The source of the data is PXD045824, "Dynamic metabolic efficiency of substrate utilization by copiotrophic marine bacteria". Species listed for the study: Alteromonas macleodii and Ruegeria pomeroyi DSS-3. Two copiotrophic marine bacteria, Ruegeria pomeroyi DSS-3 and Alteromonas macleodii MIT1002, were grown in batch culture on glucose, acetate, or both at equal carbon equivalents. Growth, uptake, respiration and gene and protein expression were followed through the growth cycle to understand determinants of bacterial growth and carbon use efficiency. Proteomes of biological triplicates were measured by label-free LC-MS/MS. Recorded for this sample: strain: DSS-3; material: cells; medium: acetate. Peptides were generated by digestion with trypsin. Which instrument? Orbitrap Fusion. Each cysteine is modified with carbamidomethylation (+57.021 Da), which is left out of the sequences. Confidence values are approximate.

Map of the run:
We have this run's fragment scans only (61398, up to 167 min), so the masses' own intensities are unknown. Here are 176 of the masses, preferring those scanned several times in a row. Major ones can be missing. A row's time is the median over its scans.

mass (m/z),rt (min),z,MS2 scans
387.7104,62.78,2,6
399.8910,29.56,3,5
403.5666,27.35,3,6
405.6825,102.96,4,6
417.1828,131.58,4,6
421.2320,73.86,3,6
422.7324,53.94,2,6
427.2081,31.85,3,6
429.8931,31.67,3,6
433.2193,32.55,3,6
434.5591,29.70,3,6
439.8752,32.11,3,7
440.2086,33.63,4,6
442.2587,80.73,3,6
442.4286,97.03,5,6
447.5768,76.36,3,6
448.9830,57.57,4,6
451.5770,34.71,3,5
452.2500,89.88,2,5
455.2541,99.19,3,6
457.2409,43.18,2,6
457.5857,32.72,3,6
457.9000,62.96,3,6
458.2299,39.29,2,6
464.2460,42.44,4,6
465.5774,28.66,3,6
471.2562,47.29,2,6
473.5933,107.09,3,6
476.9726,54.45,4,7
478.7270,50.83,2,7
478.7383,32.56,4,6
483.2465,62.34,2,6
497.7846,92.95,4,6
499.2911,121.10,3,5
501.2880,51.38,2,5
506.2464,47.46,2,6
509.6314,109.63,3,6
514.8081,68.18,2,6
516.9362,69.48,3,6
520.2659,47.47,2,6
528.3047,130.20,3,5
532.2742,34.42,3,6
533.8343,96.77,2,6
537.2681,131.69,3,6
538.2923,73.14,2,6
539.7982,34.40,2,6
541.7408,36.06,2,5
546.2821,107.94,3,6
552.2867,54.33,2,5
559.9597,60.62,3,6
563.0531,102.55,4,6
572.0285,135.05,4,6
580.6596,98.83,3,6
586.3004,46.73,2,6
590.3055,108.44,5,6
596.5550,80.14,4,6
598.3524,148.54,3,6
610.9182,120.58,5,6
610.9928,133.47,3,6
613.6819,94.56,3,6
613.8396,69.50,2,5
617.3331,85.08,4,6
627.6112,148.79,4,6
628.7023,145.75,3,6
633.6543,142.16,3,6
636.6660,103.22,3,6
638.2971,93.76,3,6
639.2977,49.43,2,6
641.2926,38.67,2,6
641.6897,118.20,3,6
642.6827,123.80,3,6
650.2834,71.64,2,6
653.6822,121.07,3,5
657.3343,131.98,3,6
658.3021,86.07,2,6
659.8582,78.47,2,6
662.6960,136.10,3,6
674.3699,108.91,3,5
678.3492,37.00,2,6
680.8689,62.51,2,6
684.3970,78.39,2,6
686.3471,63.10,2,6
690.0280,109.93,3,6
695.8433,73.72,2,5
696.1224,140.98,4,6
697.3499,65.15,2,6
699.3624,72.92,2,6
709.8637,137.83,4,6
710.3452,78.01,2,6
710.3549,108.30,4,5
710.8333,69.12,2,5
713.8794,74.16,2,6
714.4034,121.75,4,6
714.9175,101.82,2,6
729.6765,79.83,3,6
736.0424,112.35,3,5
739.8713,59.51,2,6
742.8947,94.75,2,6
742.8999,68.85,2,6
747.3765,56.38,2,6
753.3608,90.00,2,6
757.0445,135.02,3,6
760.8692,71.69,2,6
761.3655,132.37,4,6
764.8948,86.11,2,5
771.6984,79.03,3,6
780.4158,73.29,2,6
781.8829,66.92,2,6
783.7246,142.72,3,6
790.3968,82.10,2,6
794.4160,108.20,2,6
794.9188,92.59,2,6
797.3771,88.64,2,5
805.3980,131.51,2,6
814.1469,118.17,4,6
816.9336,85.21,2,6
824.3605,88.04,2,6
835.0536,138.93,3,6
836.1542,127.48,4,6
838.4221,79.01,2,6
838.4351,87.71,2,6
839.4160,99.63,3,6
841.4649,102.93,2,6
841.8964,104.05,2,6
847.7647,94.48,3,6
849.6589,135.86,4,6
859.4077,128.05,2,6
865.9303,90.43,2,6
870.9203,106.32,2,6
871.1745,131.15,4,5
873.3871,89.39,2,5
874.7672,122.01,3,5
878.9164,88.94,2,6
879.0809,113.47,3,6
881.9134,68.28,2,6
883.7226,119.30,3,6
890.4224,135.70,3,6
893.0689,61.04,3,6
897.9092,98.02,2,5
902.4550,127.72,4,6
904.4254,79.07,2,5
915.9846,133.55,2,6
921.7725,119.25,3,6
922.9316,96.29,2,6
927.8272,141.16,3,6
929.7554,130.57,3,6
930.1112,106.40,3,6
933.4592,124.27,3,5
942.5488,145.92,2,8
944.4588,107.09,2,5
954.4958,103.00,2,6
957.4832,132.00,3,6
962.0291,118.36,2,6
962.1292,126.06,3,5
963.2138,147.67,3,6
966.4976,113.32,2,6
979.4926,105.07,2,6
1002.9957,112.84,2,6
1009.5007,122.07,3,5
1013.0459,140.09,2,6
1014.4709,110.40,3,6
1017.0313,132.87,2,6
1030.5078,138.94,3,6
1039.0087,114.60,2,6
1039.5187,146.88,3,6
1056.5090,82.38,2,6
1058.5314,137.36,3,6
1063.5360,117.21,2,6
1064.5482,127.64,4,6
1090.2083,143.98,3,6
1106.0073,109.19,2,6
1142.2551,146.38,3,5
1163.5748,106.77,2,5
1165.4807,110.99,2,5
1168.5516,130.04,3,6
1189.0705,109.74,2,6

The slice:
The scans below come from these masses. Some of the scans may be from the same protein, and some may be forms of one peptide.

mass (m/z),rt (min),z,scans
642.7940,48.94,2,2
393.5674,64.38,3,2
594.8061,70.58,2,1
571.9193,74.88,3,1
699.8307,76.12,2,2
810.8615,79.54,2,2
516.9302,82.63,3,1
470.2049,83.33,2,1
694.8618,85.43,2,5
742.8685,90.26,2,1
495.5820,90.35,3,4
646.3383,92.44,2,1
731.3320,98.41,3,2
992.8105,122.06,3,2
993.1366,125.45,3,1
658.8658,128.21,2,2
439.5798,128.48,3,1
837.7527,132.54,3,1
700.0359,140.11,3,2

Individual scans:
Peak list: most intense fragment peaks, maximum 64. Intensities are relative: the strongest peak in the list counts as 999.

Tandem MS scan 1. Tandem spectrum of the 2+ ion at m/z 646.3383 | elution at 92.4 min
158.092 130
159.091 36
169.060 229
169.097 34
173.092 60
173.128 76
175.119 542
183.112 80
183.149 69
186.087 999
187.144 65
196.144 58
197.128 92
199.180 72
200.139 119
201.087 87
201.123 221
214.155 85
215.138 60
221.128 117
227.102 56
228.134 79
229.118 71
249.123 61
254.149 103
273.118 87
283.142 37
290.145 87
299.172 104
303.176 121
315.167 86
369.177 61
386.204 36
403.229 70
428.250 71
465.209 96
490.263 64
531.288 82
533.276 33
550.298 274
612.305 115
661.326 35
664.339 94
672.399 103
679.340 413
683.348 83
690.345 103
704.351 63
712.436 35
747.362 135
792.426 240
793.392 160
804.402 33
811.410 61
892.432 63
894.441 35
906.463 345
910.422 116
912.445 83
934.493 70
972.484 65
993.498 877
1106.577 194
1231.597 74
Proposed sequence: ANISNLEFIDR
Estimated confidence: near certain
Other contenders: none close
Protein: GTP pyrophosphokinase rsh (SPO3203, Q5LNK1)
Annotated peaks:
mz,ion
158.092,a2
169.060,b2-NH3
173.128,internal-IS-CO
175.119,y1
183.112,internal-IS-H2O
186.087,b2
200.139,internal-NI-CO
201.123,internal-IS
228.134,internal-NI
229.118,internal-ID
273.118,y2-NH3
290.145,y2
299.172,b3
315.167,internal-NIS
369.177,b4-NH3
386.204,b4
403.229,y3
428.250,internal-ISNL
533.276,y4-NH3
550.298,y4
661.326,y5-H2O
679.340,y5
792.426,y6
906.463,y7
993.498,y8
1106.577,y9

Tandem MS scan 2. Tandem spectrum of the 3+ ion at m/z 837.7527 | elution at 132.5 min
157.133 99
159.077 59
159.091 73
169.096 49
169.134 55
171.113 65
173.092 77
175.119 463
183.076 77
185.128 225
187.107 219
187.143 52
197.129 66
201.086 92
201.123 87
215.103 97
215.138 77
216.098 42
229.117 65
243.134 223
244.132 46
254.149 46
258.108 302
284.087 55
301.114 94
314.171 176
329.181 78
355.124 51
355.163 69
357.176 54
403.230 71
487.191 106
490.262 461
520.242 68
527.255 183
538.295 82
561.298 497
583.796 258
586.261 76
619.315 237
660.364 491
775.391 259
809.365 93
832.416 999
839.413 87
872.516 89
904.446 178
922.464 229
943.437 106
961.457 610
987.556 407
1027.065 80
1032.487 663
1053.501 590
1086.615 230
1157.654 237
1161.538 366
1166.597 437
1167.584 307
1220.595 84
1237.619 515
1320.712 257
Proposed sequence: DVEQLHSLMLALEAEGDVASVER
Estimated confidence: near certain
Other contenders: none close
Protein: GTP pyrophosphokinase rsh (SPO3203, Q5LNK1)
Annotated peaks:
mz,ion
157.133,internal-LA-CO
159.077,internal-AS
171.113,internal-VA
173.092,internal-EA-CO
175.119,y1
183.076,internal-EA-H2O
185.128,internal-LA
187.107,a2
201.086,internal-EA
201.123,internal-SL
215.103,b2
215.138,internal-LE-CO
229.117,internal-VE
243.134,internal-LE
258.108,internal-EQ
314.171,internal-ALE
357.176,internal-VEQ
403.230,y3
490.262,y4
527.255,b9^2
561.298,y5
583.796,b10^2
619.315,b11^2
660.364,y6
775.391,y7
832.416,y8
904.446,b8-H2O
922.464,b8
943.437,y9-H2O
961.457,y9
1032.487,y10
1053.501,b9
1161.538,y11
1166.597,b10
1220.595,b11-NH3
1237.619,b11

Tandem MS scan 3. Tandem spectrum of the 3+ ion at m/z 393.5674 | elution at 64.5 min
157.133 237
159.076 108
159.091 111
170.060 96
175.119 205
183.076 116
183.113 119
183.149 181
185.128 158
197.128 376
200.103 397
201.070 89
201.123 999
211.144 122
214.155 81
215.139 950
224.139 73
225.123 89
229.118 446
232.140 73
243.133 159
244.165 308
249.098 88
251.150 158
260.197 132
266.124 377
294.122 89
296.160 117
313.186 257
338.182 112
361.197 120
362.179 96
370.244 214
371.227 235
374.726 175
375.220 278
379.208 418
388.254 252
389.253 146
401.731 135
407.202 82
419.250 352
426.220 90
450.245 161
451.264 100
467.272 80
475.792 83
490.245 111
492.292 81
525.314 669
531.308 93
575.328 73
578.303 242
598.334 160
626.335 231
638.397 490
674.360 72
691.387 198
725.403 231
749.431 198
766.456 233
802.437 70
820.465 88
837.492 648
Proposed sequence: VEIAQIHQLK
Estimated confidence: near certain
Other contenders: none close
Protein: Succinyl-diaminopimelate desuccinylase (dapE, Q5LN80)
Annotated peaks:
mz,ion
201.123,a2
229.118,b2
260.197,y2
313.186,internal-IAQ
370.244,y3-H2O
371.227,y3-NH3
375.220,y6-NH3^2
379.208,internal-QIH
388.254,y3
419.250,y7^2
450.245,internal-AQIH
475.792,y8^2
492.292,internal-IHQL
525.314,y4
531.308,y9-H2O^2
638.397,y5
749.431,y6-NH3
766.456,y6
820.465,y7-NH3
837.492,y7

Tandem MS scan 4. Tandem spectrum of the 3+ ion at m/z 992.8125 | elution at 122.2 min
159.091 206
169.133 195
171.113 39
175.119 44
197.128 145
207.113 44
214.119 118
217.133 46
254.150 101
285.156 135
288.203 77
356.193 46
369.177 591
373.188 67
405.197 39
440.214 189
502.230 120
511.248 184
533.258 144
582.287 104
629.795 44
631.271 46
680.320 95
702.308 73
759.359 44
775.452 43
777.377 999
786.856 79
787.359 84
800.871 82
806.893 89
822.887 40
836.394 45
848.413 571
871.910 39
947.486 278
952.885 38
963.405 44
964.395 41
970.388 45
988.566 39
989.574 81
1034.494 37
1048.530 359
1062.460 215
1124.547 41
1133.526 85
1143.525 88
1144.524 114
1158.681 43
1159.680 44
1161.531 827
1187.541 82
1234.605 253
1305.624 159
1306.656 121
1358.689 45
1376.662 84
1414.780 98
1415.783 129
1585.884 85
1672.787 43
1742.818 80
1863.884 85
Proposed sequence: SFGFNGHTDVVPVGDAAAWTVAPFGAEEK
Estimated confidence: near certain
Other contenders: none close
Protein: Succinyl-diaminopimelate desuccinylase (dapE, Q5LN80)
Annotated peaks:
mz,ion
159.091,imm W
169.133,internal-VP-CO
171.113,internal-VA
197.128,internal-VP
207.113,a2
214.119,internal-AAA
254.150,internal-PVG
369.177,internal-PVGD
373.188,internal-APFG
405.197,y3
440.214,internal-PVGDA
502.230,internal-PFGAE
511.248,internal-PVGDAA
533.258,y5
629.795,b12^2
631.271,internal-PFGAEE
680.320,y6
759.359,y7-H2O
777.377,y7
800.871,b16^2
836.394,b17^2
848.413,y8
871.910,b18^2
947.486,y9
963.405,b9
1048.530,y10
1062.460,b10
1143.525,b11-H2O
1144.524,b11-H2O M+1
1161.531,b11
1234.605,y11
1358.689,y13-H2O
1742.818,b18

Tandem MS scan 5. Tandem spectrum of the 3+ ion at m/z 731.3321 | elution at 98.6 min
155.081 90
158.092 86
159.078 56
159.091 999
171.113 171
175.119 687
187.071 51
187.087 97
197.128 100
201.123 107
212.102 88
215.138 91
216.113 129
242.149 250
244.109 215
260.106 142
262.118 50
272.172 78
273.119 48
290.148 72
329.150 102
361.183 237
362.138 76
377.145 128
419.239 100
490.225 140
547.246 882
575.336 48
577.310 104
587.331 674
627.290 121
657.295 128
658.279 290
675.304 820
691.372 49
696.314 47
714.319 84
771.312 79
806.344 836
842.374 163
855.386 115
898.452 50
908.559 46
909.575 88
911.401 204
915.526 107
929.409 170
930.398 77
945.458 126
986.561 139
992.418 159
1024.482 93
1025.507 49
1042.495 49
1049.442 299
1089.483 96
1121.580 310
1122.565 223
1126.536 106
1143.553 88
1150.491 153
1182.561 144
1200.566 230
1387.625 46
Proposed sequence: FNDLHSGASLTGWMQGEADR
Estimated confidence: near certain
Other contenders: none close
Protein: Succinyl-diaminopimelate desuccinylase (dapE, Q5LN80)
Annotated peaks:
mz,ion
158.092,y1-NH3
159.078,internal-AS
159.091,imm W
175.119,y1
187.071,internal-GE
197.128,internal-LT-H2O
201.123,internal-SL
215.138,internal-LT
244.109,b2-H2O
260.106,internal-MQ
262.118,b2
273.119,y2-NH3
290.148,y2
329.150,y6-H2O^2
361.183,y3
377.145,b3
490.225,b4
547.246,y5
627.290,b5
657.295,y6-H2O
658.279,y6-NH3
675.304,y6
696.314,b6-H2O
714.319,b6
806.344,y7
842.374,b8
911.401,b9-H2O
929.409,b9
992.418,y8
1024.482,b10-H2O
1042.495,b10
1049.442,y9
1143.553,b11
1150.491,y10
1182.561,b12-H2O
1200.566,b12

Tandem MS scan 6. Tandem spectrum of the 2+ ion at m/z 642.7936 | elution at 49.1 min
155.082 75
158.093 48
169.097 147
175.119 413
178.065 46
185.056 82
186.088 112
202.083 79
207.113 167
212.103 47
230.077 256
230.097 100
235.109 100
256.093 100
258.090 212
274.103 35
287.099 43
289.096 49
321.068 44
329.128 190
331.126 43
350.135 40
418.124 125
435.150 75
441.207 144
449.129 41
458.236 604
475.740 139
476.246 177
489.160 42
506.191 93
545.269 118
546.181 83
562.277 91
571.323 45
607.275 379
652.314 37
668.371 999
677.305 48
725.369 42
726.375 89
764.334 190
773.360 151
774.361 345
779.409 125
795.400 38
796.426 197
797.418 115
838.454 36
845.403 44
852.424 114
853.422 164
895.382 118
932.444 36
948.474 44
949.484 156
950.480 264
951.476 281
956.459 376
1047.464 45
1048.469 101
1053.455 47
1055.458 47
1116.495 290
Proposed sequence: APCCQPLPGER
Estimated confidence: near certain
Other contenders: none close
Protein: GTP pyrophosphokinase rsh (SPO3203, Q5LNK1)
Annotated peaks:
mz,ion
155.082,internal-PG
158.093,y1-NH3
169.097,b2
175.119,y1
230.097,internal-PC-CO
258.090,internal-PC
289.096,internal-CQ
321.068,internal-CC
329.128,b3
418.124,internal-PCC
441.207,y4-NH3
449.129,internal-CCQ
458.236,y4
489.160,b4
546.181,internal-PCCQ
571.323,y5
607.275,y10^2
668.371,y6
779.409,y7-NH3
796.426,y7
956.459,y8
1116.495,y9
Probably mixed in: NDGTMSDCLNR/2 at m/z 641.76, with b2 230.077, b3 287.099, y4 562.277, y5 677.305, y6 764.334, y7 895.382

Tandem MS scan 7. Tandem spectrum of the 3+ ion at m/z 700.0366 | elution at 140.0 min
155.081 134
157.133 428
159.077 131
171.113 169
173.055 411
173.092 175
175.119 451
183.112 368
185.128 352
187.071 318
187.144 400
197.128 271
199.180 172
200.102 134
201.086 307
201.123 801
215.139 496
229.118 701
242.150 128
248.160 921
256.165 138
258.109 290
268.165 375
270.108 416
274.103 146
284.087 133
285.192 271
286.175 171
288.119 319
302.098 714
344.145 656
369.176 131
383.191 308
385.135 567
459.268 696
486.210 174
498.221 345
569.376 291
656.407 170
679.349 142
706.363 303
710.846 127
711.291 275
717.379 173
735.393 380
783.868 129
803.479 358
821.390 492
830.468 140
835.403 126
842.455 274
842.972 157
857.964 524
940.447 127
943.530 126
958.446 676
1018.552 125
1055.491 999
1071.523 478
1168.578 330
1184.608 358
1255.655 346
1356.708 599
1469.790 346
Proposed sequence: LDDATIITALLHDTIEDTK
Estimated confidence: near certain
Other contenders: none close
Protein: GTP pyrophosphokinase rsh (SPO3203, Q5LNK1)
Annotated peaks:
mz,ion
173.092,y3-H2O^2
201.123,a2
229.118,b2
248.160,y2
268.165,internal-ATI-H2O
270.108,internal-DAT-H2O
286.175,internal-ATI
288.119,internal-DAT
302.098,internal-DDA
344.145,b3
498.221,b5-H2O
706.363,y6
735.393,y13^2
821.390,y7
842.455,y15^2
940.447,y8-H2O
958.446,y8
1071.523,y9
1184.608,y10
1255.655,y11
1356.708,y12
1469.790,y13

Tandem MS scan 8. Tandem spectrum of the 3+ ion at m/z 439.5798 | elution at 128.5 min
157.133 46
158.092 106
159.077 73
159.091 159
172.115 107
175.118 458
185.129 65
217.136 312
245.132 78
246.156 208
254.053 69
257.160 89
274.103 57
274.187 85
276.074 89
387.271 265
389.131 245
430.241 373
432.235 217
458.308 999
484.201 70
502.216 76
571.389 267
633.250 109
Proposed sequence: MISADDLIALVR
Estimated confidence: near certain
Other contenders: none close
Protein: GTP pyrophosphokinase rsh (SPO3203, Q5LNK1)
Annotated peaks:
mz,ion
157.133,internal-IA-CO
158.092,y1-NH3
159.077,internal-SA
175.118,y1
185.129,internal-IA
217.136,a2
245.132,b2
257.160,y2-NH3
274.103,internal-SAD
274.187,y2
387.271,y3
389.131,internal-SADD
458.308,y4
571.389,y5
633.250,b6

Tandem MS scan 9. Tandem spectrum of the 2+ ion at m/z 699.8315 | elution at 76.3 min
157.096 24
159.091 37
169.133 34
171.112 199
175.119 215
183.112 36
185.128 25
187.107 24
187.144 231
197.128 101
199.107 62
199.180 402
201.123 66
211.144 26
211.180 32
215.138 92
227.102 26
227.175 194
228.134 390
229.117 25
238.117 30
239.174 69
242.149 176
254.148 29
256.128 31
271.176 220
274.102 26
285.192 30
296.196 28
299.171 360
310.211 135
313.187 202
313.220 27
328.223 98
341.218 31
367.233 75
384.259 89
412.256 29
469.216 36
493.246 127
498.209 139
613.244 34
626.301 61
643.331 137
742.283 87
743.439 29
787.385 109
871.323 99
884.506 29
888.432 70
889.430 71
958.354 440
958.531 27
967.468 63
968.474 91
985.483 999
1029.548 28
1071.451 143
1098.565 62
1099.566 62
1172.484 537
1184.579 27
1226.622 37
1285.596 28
Proposed sequence: IITLSEEDCYR
Estimated confidence: near certain
Other contenders: none close
Protein: GTP pyrophosphokinase rsh (SPO3203, Q5LNK1)
Annotated peaks:
mz,ion
175.119,y1
199.180,a2
227.175,b2
310.211,b3-H2O
328.223,b3
498.209,y3
613.244,y4
742.283,y5
871.323,y6
958.354,y7
1071.451,y8
1172.484,y9
Probably mixed in: AVGALPTGSPGWQR/2 at m/z 698.87, with b2 171.112, b3 228.134, b4 299.171, b5 412.256, y5 643.331, y7 787.385, y8 888.432, y9 985.483, y10 1098.565, y12 1226.622

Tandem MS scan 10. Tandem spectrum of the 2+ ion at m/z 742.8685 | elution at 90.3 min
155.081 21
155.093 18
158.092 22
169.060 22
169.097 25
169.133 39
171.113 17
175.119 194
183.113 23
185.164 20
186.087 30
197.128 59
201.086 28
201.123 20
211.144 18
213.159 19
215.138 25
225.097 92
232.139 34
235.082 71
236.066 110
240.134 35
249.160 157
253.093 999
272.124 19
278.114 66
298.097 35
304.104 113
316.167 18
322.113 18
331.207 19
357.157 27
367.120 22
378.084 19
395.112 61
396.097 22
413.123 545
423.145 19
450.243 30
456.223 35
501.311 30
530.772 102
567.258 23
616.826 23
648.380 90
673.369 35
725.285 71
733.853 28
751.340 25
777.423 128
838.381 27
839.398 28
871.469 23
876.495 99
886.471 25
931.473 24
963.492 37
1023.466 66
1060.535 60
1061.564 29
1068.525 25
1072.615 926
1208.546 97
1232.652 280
Proposed sequence: DHCPVVEFGLVGR
Estimated confidence: near certain
Other contenders: none close
Protein: Succinyl-diaminopimelate desuccinylase (dapE, Q5LN80)
Annotated peaks:
mz,ion
158.092,y1-NH3
169.133,internal-PV-CO
171.113,internal-GL
175.119,y1
185.164,internal-LV-CO
197.128,internal-PV
213.159,internal-LV
225.097,a2
232.139,y2
235.082,b2-H2O
253.093,b2
298.097,internal-HC
331.207,y3
357.157,internal-CPV
395.112,b3-H2O
413.123,b3
456.223,internal-CPVV
501.311,y5
616.826,y11^2
648.380,y6
733.853,precursor-H2O^2
777.423,y7
876.495,y8
1072.615,y10
1232.652,y11

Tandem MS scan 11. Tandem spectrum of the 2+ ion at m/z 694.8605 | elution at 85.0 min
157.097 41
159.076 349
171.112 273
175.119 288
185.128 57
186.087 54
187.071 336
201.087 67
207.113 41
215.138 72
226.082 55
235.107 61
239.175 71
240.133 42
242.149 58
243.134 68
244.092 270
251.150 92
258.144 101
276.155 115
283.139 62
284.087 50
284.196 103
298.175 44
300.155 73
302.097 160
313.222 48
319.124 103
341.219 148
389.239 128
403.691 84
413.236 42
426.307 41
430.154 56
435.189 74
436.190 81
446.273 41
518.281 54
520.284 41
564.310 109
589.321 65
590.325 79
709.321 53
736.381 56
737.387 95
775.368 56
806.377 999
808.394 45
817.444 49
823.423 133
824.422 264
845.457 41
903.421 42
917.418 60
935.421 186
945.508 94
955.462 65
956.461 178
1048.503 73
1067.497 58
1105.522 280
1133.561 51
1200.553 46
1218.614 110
Proposed sequence: AVIGLEPGQSFDR
Estimated confidence: near certain
Other contenders: none close
Protein: GTP pyrophosphokinase rsh (SPO3203, Q5LNK1)
Annotated peaks:
mz,ion
171.112,b2
175.119,y1
283.139,internal-PGQ
284.196,b3
300.155,internal-GLE
313.222,a4
341.219,b4
403.691,y7^2
413.236,internal-IGLE
709.321,y6
806.377,y7
917.418,y8-H2O
935.421,y8
1048.503,y9
1105.522,y10
1218.614,y11

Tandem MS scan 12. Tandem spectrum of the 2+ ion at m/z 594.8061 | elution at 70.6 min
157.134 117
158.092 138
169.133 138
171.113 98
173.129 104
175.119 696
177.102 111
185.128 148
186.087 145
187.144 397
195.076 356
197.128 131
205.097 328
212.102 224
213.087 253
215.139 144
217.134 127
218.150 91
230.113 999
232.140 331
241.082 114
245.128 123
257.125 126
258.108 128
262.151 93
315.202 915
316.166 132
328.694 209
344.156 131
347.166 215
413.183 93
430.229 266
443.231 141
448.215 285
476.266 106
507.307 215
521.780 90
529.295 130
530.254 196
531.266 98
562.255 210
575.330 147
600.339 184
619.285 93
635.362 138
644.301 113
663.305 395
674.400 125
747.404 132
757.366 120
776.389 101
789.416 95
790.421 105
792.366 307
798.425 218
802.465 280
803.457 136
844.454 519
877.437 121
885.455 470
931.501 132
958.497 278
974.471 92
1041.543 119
Proposed sequence: TQNPFAVDPAK selected as M+1
Estimated confidence: near certain
Other contenders: none close
Protein: GTP pyrophosphokinase rsh (SPO3203, Q5LNK1)
Annotated peaks:
mz,ion
212.102,b2-H2O
213.087,b2-NH3
218.150,y2
230.113,b2
315.202,y3
316.166,internal-PFA
344.156,b3
430.229,y4
529.295,y5
600.339,y6
747.404,y7
844.454,y8
958.497,y9

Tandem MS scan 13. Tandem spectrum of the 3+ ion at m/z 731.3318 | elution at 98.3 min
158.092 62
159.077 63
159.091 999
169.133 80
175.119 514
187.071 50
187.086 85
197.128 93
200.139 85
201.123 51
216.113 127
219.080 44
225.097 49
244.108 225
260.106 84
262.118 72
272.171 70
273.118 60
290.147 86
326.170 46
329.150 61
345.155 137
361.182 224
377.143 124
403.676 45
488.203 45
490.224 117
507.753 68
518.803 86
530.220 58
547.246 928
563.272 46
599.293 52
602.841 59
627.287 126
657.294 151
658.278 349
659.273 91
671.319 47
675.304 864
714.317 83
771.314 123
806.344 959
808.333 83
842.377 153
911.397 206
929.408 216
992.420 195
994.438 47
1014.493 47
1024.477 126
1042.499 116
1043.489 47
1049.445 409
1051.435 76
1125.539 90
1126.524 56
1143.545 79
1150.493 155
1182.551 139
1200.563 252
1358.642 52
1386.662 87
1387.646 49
Same precursor as scan 5 and at about the same time. Recurring here: that scan's y2, y3, y5, y6, y7, y8, y9 and y10.
Proposed sequence: FNDLHSGASLTGWMQGEADR
Estimated confidence: near certain
Other contenders: none close
Protein: Succinyl-diaminopimelate desuccinylase (dapE, Q5LN80)
Annotated peaks:
mz,ion
158.092,y1-NH3
159.077,internal-AS
159.091,imm W
175.119,y1
187.071,internal-GE
201.123,internal-SL
225.097,internal-HS
244.108,b2-H2O
260.106,internal-MQ
262.118,b2
273.118,y2-NH3
290.147,y2
329.150,y6-H2O^2
345.155,internal-TGW
361.182,y3
377.143,b3
403.676,y7^2
488.203,y8-NH3^2
490.224,b4
530.220,y5-NH3
547.246,y5
563.272,b11-H2O^2
599.293,a5
627.287,b5
657.294,y6-H2O
658.278,y6-NH3
675.304,y6
714.317,b6
806.344,y7
842.377,b8
911.397,b9-H2O
929.408,b9
992.420,y8
1014.493,a10
1024.477,b10-H2O
1042.499,b10
1049.445,y9
1125.539,b11-H2O
1126.524,b11-NH3
1143.545,b11
1150.493,y10
1182.551,b12-H2O
1200.563,b12

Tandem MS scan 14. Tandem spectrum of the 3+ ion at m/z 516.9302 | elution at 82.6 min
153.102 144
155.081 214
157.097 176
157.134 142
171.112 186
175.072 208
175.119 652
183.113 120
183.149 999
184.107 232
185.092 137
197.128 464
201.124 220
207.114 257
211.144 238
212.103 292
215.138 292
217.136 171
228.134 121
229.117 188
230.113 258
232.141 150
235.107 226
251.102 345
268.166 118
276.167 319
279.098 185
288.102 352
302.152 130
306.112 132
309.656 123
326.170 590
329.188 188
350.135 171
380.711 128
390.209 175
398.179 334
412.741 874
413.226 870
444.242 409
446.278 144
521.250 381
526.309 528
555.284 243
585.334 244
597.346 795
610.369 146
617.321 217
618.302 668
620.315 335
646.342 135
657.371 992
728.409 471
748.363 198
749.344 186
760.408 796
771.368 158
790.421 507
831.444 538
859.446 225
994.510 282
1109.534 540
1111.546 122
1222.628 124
Proposed sequence: GATPIDYAYAIHTR
Estimated confidence: near certain
Other contenders: none close
Protein: GTP pyrophosphokinase rsh (SPO3203, Q5LNK1)
Annotated peaks:
mz,ion
175.119,y1
207.114,y3^2
212.103,b3-H2O
230.113,b3
276.167,y2
326.170,internal-PID
350.135,internal-DYA
380.711,y6^2
413.226,y3
526.309,y4
555.284,b6
597.346,y5
760.408,y6
771.368,b8-H2O
831.444,y7
994.510,y8
1109.534,y9
1222.628,y10
Probably mixed in: FPGLVMSQR/2 at m/z 517.78, with b3 302.152, y3 390.209, y4 521.250, y5 620.315, y7 790.421

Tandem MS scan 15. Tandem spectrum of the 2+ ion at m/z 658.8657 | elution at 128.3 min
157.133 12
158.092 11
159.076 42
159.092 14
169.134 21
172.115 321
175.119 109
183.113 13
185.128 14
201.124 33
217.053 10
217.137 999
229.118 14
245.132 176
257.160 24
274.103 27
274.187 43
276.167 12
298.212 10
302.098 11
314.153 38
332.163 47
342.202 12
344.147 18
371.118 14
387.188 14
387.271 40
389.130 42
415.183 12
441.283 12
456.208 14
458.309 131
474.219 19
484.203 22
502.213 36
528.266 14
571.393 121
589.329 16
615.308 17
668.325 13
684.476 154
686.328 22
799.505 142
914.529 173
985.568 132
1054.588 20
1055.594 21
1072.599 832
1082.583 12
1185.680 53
Same neutral mass as scan 8, in a different charge state and at about the same time. Recurring here: that scan's b2, y1, y2, y3, y4 and y5.
Proposed sequence: MISADDLIALVR
Estimated confidence: near certain
Other contenders: none close
Protein: GTP pyrophosphokinase rsh (SPO3203, Q5LNK1)
Annotated peaks:
mz,ion
157.133,internal-IA-CO
158.092,y1-NH3
159.076,internal-SA
175.119,y1
183.113,internal-IS-H2O
185.128,internal-IA
201.124,internal-IS
217.137,a2
229.118,internal-DL
245.132,b2
257.160,y2-NH3
274.103,internal-SAD
274.187,y2
298.212,internal-LIA
302.098,internal-ADD
314.153,b3-H2O
332.163,b3
342.202,internal-DLI
344.147,internal-DDL
387.188,internal-ISAD
387.271,y3
389.130,internal-SADD
415.183,internal-ADDL
441.283,y4-NH3
458.309,y4
571.393,y5
684.476,y6
799.505,y7
914.529,y8
985.568,y9
1054.588,y10-H2O
1055.594,y10-H2O M+1
1072.599,y10
1185.680,y11

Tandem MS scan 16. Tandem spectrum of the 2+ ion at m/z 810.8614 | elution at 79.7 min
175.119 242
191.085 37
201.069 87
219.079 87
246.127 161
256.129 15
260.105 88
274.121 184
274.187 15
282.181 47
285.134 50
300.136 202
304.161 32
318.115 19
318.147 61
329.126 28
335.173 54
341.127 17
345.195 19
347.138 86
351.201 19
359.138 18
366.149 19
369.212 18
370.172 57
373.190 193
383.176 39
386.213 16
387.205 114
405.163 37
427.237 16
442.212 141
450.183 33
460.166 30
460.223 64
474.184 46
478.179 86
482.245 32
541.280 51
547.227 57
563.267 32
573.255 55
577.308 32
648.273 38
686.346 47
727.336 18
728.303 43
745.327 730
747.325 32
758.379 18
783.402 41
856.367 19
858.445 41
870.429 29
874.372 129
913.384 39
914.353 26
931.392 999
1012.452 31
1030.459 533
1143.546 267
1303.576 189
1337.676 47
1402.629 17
Proposed sequence: MSVCLVGEPTCPDR
Estimated confidence: near certain
Other contenders: none close
Protein: Succinyl-diaminopimelate desuccinylase (dapE, Q5LN80)
Annotated peaks:
mz,ion
175.119,y1
191.085,a2
201.069,b2-H2O
219.079,b2
246.127,internal-CL-CO
260.105,internal-VC
274.121,internal-CL
300.136,b3-H2O
318.147,b3
329.126,internal-SVC-H2O
341.127,internal-PTC-H2O
347.138,internal-SVC
359.138,internal-PTC
370.172,y3-NH3
373.190,internal-VCL
450.183,a4
460.166,b4-H2O
460.223,internal-SVCL
478.179,b4
547.227,y4
563.267,y10-H2O^2
573.255,b5-H2O
648.273,y5
728.303,y6-NH3
745.327,y6
856.367,y7-H2O
874.372,y7
913.384,y8-H2O
931.392,y8
1012.452,y9-H2O
1030.459,y9
1143.546,y10
1303.576,y11
1402.629,y12

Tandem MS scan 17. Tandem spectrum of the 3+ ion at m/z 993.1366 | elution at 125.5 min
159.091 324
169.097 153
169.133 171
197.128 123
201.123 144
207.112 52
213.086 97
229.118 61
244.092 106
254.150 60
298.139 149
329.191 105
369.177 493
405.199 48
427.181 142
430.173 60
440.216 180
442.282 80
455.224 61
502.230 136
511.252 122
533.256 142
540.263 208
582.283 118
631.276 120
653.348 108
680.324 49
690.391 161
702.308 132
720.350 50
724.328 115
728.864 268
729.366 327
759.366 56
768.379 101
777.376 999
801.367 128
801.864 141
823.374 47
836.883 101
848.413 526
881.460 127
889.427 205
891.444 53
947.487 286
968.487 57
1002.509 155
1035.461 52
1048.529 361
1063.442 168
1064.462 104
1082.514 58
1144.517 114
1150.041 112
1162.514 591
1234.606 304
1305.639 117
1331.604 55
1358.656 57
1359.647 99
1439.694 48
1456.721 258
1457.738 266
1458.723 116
Compared with scan 4, the neutral mass is about 0.97 Da heavier. The peaks in common include that scan's y3, y5, y6, y7, y8, y9, y10 and y11. Shifted by that mass, divided by the ion's charge: scan 4's b10 to 1063.442, b11 to 1162.514, b16^2 to 801.367, b17^2 to 836.883.
Proposed sequence: SFGFN[Deamidated]GHTDVVPVGDAAAWTVAPFGAEEK
Estimated confidence: likely
Other contenders: none close
Protein: Succinyl-diaminopimelate desuccinylase (dapE, Q5LN80), if the peptide is right
Annotated peaks:
mz,ion
159.091,imm W
169.097,internal-AP
169.133,internal-VP-CO
197.128,internal-VP
201.123,internal-TV
207.112,a2
244.092,internal-GDA
254.150,internal-PVG
369.177,internal-PVGD
405.199,y3
440.216,internal-PVGDA
502.230,internal-PFGAE
511.252,internal-PVGDAA
533.256,y5
631.276,internal-PFGAEE
680.324,y6
759.366,y7-H2O
777.376,y7
801.367,b16^2
801.864,b16^2 M+1
836.883,b17^2
848.413,y8
947.487,y9
1048.529,y10
1063.442,b10
1162.514,b11
1234.606,y11
1305.639,y12
1359.647,y13-NH3

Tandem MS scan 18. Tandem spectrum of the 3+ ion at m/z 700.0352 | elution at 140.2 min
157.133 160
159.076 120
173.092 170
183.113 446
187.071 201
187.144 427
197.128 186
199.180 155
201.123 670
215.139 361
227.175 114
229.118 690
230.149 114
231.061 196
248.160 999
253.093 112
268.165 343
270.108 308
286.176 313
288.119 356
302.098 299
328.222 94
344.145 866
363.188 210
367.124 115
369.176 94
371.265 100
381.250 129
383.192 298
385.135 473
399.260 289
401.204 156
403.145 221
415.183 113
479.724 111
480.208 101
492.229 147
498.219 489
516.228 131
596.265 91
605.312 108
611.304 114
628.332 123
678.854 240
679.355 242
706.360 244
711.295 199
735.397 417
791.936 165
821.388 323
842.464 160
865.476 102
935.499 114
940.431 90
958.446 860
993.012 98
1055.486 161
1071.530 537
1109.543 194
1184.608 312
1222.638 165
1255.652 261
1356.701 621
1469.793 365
Same precursor as scan 7 and at about the same time. Shared peaks include that scan's y8, y9, y10, y11, y12, y13, y13^2 and y15^2.
Proposed sequence: LDDATIITALLHDTIEDTK
Estimated confidence: near certain
Other contenders: none close
Protein: GTP pyrophosphokinase rsh (SPO3203, Q5LNK1)
Annotated peaks:
mz,ion
159.076,internal-DA-CO
173.092,y3-H2O^2
187.071,internal-DA
187.144,internal-TI-CO
197.128,internal-TI-H2O
199.180,internal-II-CO
201.123,a2
215.139,internal-TI
227.175,internal-II
229.118,b2
230.149,y2-H2O
231.061,internal-DD
248.160,y2
253.093,internal-HD
268.165,internal-ATI-H2O
270.108,internal-DAT-H2O
286.176,internal-ATI
288.119,internal-DAT
302.098,internal-DDA
328.222,internal-TII
344.145,b3
363.188,y3
399.260,internal-ATII
401.204,internal-DATI
403.145,internal-DDAT
415.183,b4
479.724,y8^2
492.229,y4
498.219,b5-H2O
516.228,b5
605.312,y5
611.304,b6-H2O
628.332,y11^2
678.854,y12^2
679.355,y12^2 M+1
706.360,y6
735.397,y13^2
791.936,y14^2
821.388,y7
842.464,y15^2
935.499,y17^2
940.431,y8-H2O
958.446,y8
993.012,y18^2
1071.530,y9
1184.608,y10
1255.652,y11
1356.701,y12
1469.793,y13

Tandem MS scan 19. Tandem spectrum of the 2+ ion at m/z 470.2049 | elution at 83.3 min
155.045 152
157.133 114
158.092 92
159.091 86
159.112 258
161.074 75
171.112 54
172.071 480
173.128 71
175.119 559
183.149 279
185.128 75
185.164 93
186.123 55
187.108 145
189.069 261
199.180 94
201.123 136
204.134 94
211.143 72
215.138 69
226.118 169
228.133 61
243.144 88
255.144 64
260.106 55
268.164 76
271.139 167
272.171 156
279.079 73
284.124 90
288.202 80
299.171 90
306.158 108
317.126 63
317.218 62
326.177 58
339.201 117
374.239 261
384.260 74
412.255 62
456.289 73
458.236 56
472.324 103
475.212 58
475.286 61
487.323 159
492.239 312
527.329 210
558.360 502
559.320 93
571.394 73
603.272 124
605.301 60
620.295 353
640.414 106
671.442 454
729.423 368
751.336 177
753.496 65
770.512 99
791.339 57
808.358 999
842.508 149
Proposed sequence: MGMQWMR
Estimated confidence: near certain
Other contenders: none close
Protein: GTP pyrophosphokinase rsh (SPO3203, Q5LNK1)
Annotated peaks:
mz,ion
158.092,y1-NH3
159.091,imm W
161.074,a2
175.119,y1
189.069,b2
306.158,y2
317.126,internal-GMQ
475.212,y3-NH3
492.239,y3
603.272,y4-NH3
620.295,y4
751.336,y5
791.339,y6-NH3
808.358,y6
Probably mixed in: SVLIAIPAR/2 at m/z 470.30, with b2 187.108, y4 456.289, y5 527.329, y6 640.414, y7 753.496

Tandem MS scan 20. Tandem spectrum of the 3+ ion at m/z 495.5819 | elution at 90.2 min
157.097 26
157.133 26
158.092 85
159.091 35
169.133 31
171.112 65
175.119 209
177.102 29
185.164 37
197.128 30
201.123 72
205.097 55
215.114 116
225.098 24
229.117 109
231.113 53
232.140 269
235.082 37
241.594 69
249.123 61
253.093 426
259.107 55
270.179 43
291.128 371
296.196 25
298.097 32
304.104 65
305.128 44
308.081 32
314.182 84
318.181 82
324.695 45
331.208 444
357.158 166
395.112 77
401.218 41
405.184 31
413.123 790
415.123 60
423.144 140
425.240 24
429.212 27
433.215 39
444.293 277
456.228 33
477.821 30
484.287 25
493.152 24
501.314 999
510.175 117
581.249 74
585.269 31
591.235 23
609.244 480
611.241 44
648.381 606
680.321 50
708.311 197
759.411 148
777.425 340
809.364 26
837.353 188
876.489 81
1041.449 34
The same neutral mass as scan 10, in a different charge state and at about the same time. Shared peaks include scan 10's b3, y1, y2, y3, y5, y6, y7 and y8.
Proposed sequence: DHCPVVEFGLVGR
Estimated confidence: near certain
Other contenders: none close
Protein: Succinyl-diaminopimelate desuccinylase (dapE, Q5LN80)
Annotated peaks:
mz,ion
157.097,internal-VG
158.092,y1-NH3
169.133,internal-PV-CO
171.112,internal-GL
175.119,y1
177.102,internal-FG-CO
197.128,internal-PV
201.123,internal-VE-CO
205.097,internal-FG
215.114,y2-NH3
225.098,a2
229.117,internal-VE
232.140,y2
235.082,b2-H2O
253.093,b2
270.179,internal-GLV
296.196,internal-PVV
298.097,internal-HC
305.128,b5^2
314.182,y3-NH3
318.181,internal-FGL
324.695,y6^2
331.208,y3
357.158,internal-CPV
395.112,b3-H2O
413.123,b3
425.240,internal-PVVE
444.293,y4
456.228,internal-CPVV
484.287,y5-NH3
501.314,y5
510.175,b4
581.249,a5
591.235,b5-H2O
609.244,b5
648.381,y6
680.321,a6
708.311,b6
759.411,y7-H2O
777.425,y7
809.364,a7
837.353,b7
876.489,y8
1041.449,b9

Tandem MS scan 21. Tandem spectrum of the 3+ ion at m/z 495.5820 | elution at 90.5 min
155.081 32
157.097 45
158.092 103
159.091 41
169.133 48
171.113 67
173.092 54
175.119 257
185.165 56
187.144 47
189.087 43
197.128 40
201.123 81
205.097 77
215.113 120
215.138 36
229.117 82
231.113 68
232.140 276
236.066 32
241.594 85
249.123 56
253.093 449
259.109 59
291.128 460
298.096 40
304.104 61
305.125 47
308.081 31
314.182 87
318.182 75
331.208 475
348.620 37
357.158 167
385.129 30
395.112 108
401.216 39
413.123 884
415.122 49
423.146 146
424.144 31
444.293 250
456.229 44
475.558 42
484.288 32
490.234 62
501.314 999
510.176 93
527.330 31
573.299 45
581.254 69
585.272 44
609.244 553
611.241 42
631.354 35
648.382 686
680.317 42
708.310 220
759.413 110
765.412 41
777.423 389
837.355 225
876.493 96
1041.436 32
Same precursor as scan 20 and at about the same time. The peaks in common include that scan's y1, y2, y3, y4, y5, y6, y7 and y8.
Proposed sequence: DHCPVVEFGLVGR
Estimated confidence: near certain
Other contenders: none close
Protein: Succinyl-diaminopimelate desuccinylase (dapE, Q5LN80)
Annotated peaks:
mz,ion
157.097,internal-VG
158.092,y1-NH3
169.133,internal-PV-CO
171.113,internal-GL
175.119,y1
197.128,internal-PV
201.123,internal-VE-CO
205.097,internal-FG
215.113,y2-NH3
229.117,internal-VE
232.140,y2
253.093,b2
298.096,internal-HC
305.125,b5^2
314.182,y3-NH3
318.182,internal-FGL
331.208,y3
357.158,internal-CPV
385.129,a3
395.112,b3-H2O
413.123,b3
444.293,y4
456.229,internal-CPVV
484.288,y5-NH3
501.314,y5
510.176,b4
609.244,b5
631.354,y6-NH3
648.382,y6
680.317,a6
708.310,b6
759.413,y7-H2O
777.423,y7
837.355,b7
876.493,y8
1041.436,b9

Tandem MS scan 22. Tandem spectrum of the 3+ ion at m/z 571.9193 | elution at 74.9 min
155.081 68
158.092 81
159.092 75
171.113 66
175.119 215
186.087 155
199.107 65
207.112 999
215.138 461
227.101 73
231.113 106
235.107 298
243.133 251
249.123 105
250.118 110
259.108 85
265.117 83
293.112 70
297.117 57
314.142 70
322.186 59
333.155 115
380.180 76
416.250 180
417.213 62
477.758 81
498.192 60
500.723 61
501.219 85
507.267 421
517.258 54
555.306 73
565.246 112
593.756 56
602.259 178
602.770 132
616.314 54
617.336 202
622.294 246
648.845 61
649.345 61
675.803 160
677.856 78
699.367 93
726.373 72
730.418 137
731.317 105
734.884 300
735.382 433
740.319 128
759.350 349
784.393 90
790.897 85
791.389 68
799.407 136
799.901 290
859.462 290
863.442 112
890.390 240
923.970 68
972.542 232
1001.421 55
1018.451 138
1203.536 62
Proposed sequence: AYEFGQQMHDGQFR
Estimated confidence: near certain
Other contenders: none close
Protein: GTP pyrophosphokinase rsh (SPO3203, Q5LNK1)
Annotated peaks:
mz,ion
158.092,y1-NH3
175.119,y1
186.087,internal-GQ
207.112,a2
235.107,b2
265.117,internal-YE-CO
293.112,internal-YE
322.186,y2
333.155,internal-FGQ
380.180,y6^2
500.723,y8-H2O^2
501.219,y8-NH3^2
507.267,y4
565.246,y9-NH3^2
593.756,y10-NH3^2
622.294,y5
675.803,y11^2
731.317,y12-H2O^2
740.319,y12^2
759.350,y6
890.390,y7
1001.421,y8-NH3
1018.451,y8
1203.536,y10

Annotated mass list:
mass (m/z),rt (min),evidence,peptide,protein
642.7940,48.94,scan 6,APCCQPLPGER,GTP pyrophosphokinase rsh (Q5LNK1)
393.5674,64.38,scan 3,VEIAQIHQLK,dapE
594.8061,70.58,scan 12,TQNPFAVDPAK selected as M+1,GTP pyrophosphokinase rsh (Q5LNK1)
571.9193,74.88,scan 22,AYEFGQQMHDGQFR,GTP pyrophosphokinase rsh (Q5LNK1)
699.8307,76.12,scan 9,IITLSEEDCYR,GTP pyrophosphokinase rsh (Q5LNK1)
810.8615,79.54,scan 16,MSVCLVGEPTCPDR,dapE
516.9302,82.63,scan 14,GATPIDYAYAIHTR,GTP pyrophosphokinase rsh (Q5LNK1)
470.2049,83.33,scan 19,MGMQWMR,GTP pyrophosphokinase rsh (Q5LNK1)
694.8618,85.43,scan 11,AVIGLEPGQSFDR,GTP pyrophosphokinase rsh (Q5LNK1)
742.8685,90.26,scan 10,DHCPVVEFGLVGR,dapE
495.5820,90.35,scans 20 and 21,DHCPVVEFGLVGR,dapE
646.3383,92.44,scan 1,ANISNLEFIDR,GTP pyrophosphokinase rsh (Q5LNK1)
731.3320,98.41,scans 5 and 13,FNDLHSGASLTGWMQGEADR,dapE
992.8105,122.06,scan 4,SFGFNGHTDVVPVGDAAAWTVAPFGAEEK,dapE
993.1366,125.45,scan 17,SFGFN[Deamidated]GHTDVVPVGDAAAWTVAPFGAEEK (uncertain),"dapE, if the peptide is right"
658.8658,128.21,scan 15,MISADDLIALVR,GTP pyrophosphokinase rsh (Q5LNK1)
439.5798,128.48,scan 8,MISADDLIALVR,GTP pyrophosphokinase rsh (Q5LNK1)
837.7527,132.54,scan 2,DVEQLHSLMLALEAEGDVASVER,GTP pyrophosphokinase rsh (Q5LNK1)
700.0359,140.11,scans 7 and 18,LDDATIITALLHDTIEDTK,GTP pyrophosphokinase rsh (Q5LNK1)

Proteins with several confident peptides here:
- Scans 1, 2, 6, 7, 8, 9, 11, 12, 14, 15, 18, 19 and 22: 11 peptides of GTP pyrophosphokinase rsh (SPO3203, Q5LNK1). These scans cover residues 1-12, 26-39, 61-79, 173-179, 265-275, 347-357, 403-416, 556-579, 651-661 and 676-698 of its 710 residues.
- Scans 3, 4, 5, 10, 13, 16, 20 and 21: 5 peptides of Succinyl-diaminopimelate desuccinylase (dapE, Q5LN80). These scans cover residues 63-91, 157-170, 260-279, 338-350 and 359-368 of its 380 residues. Scan 17 may belong here too.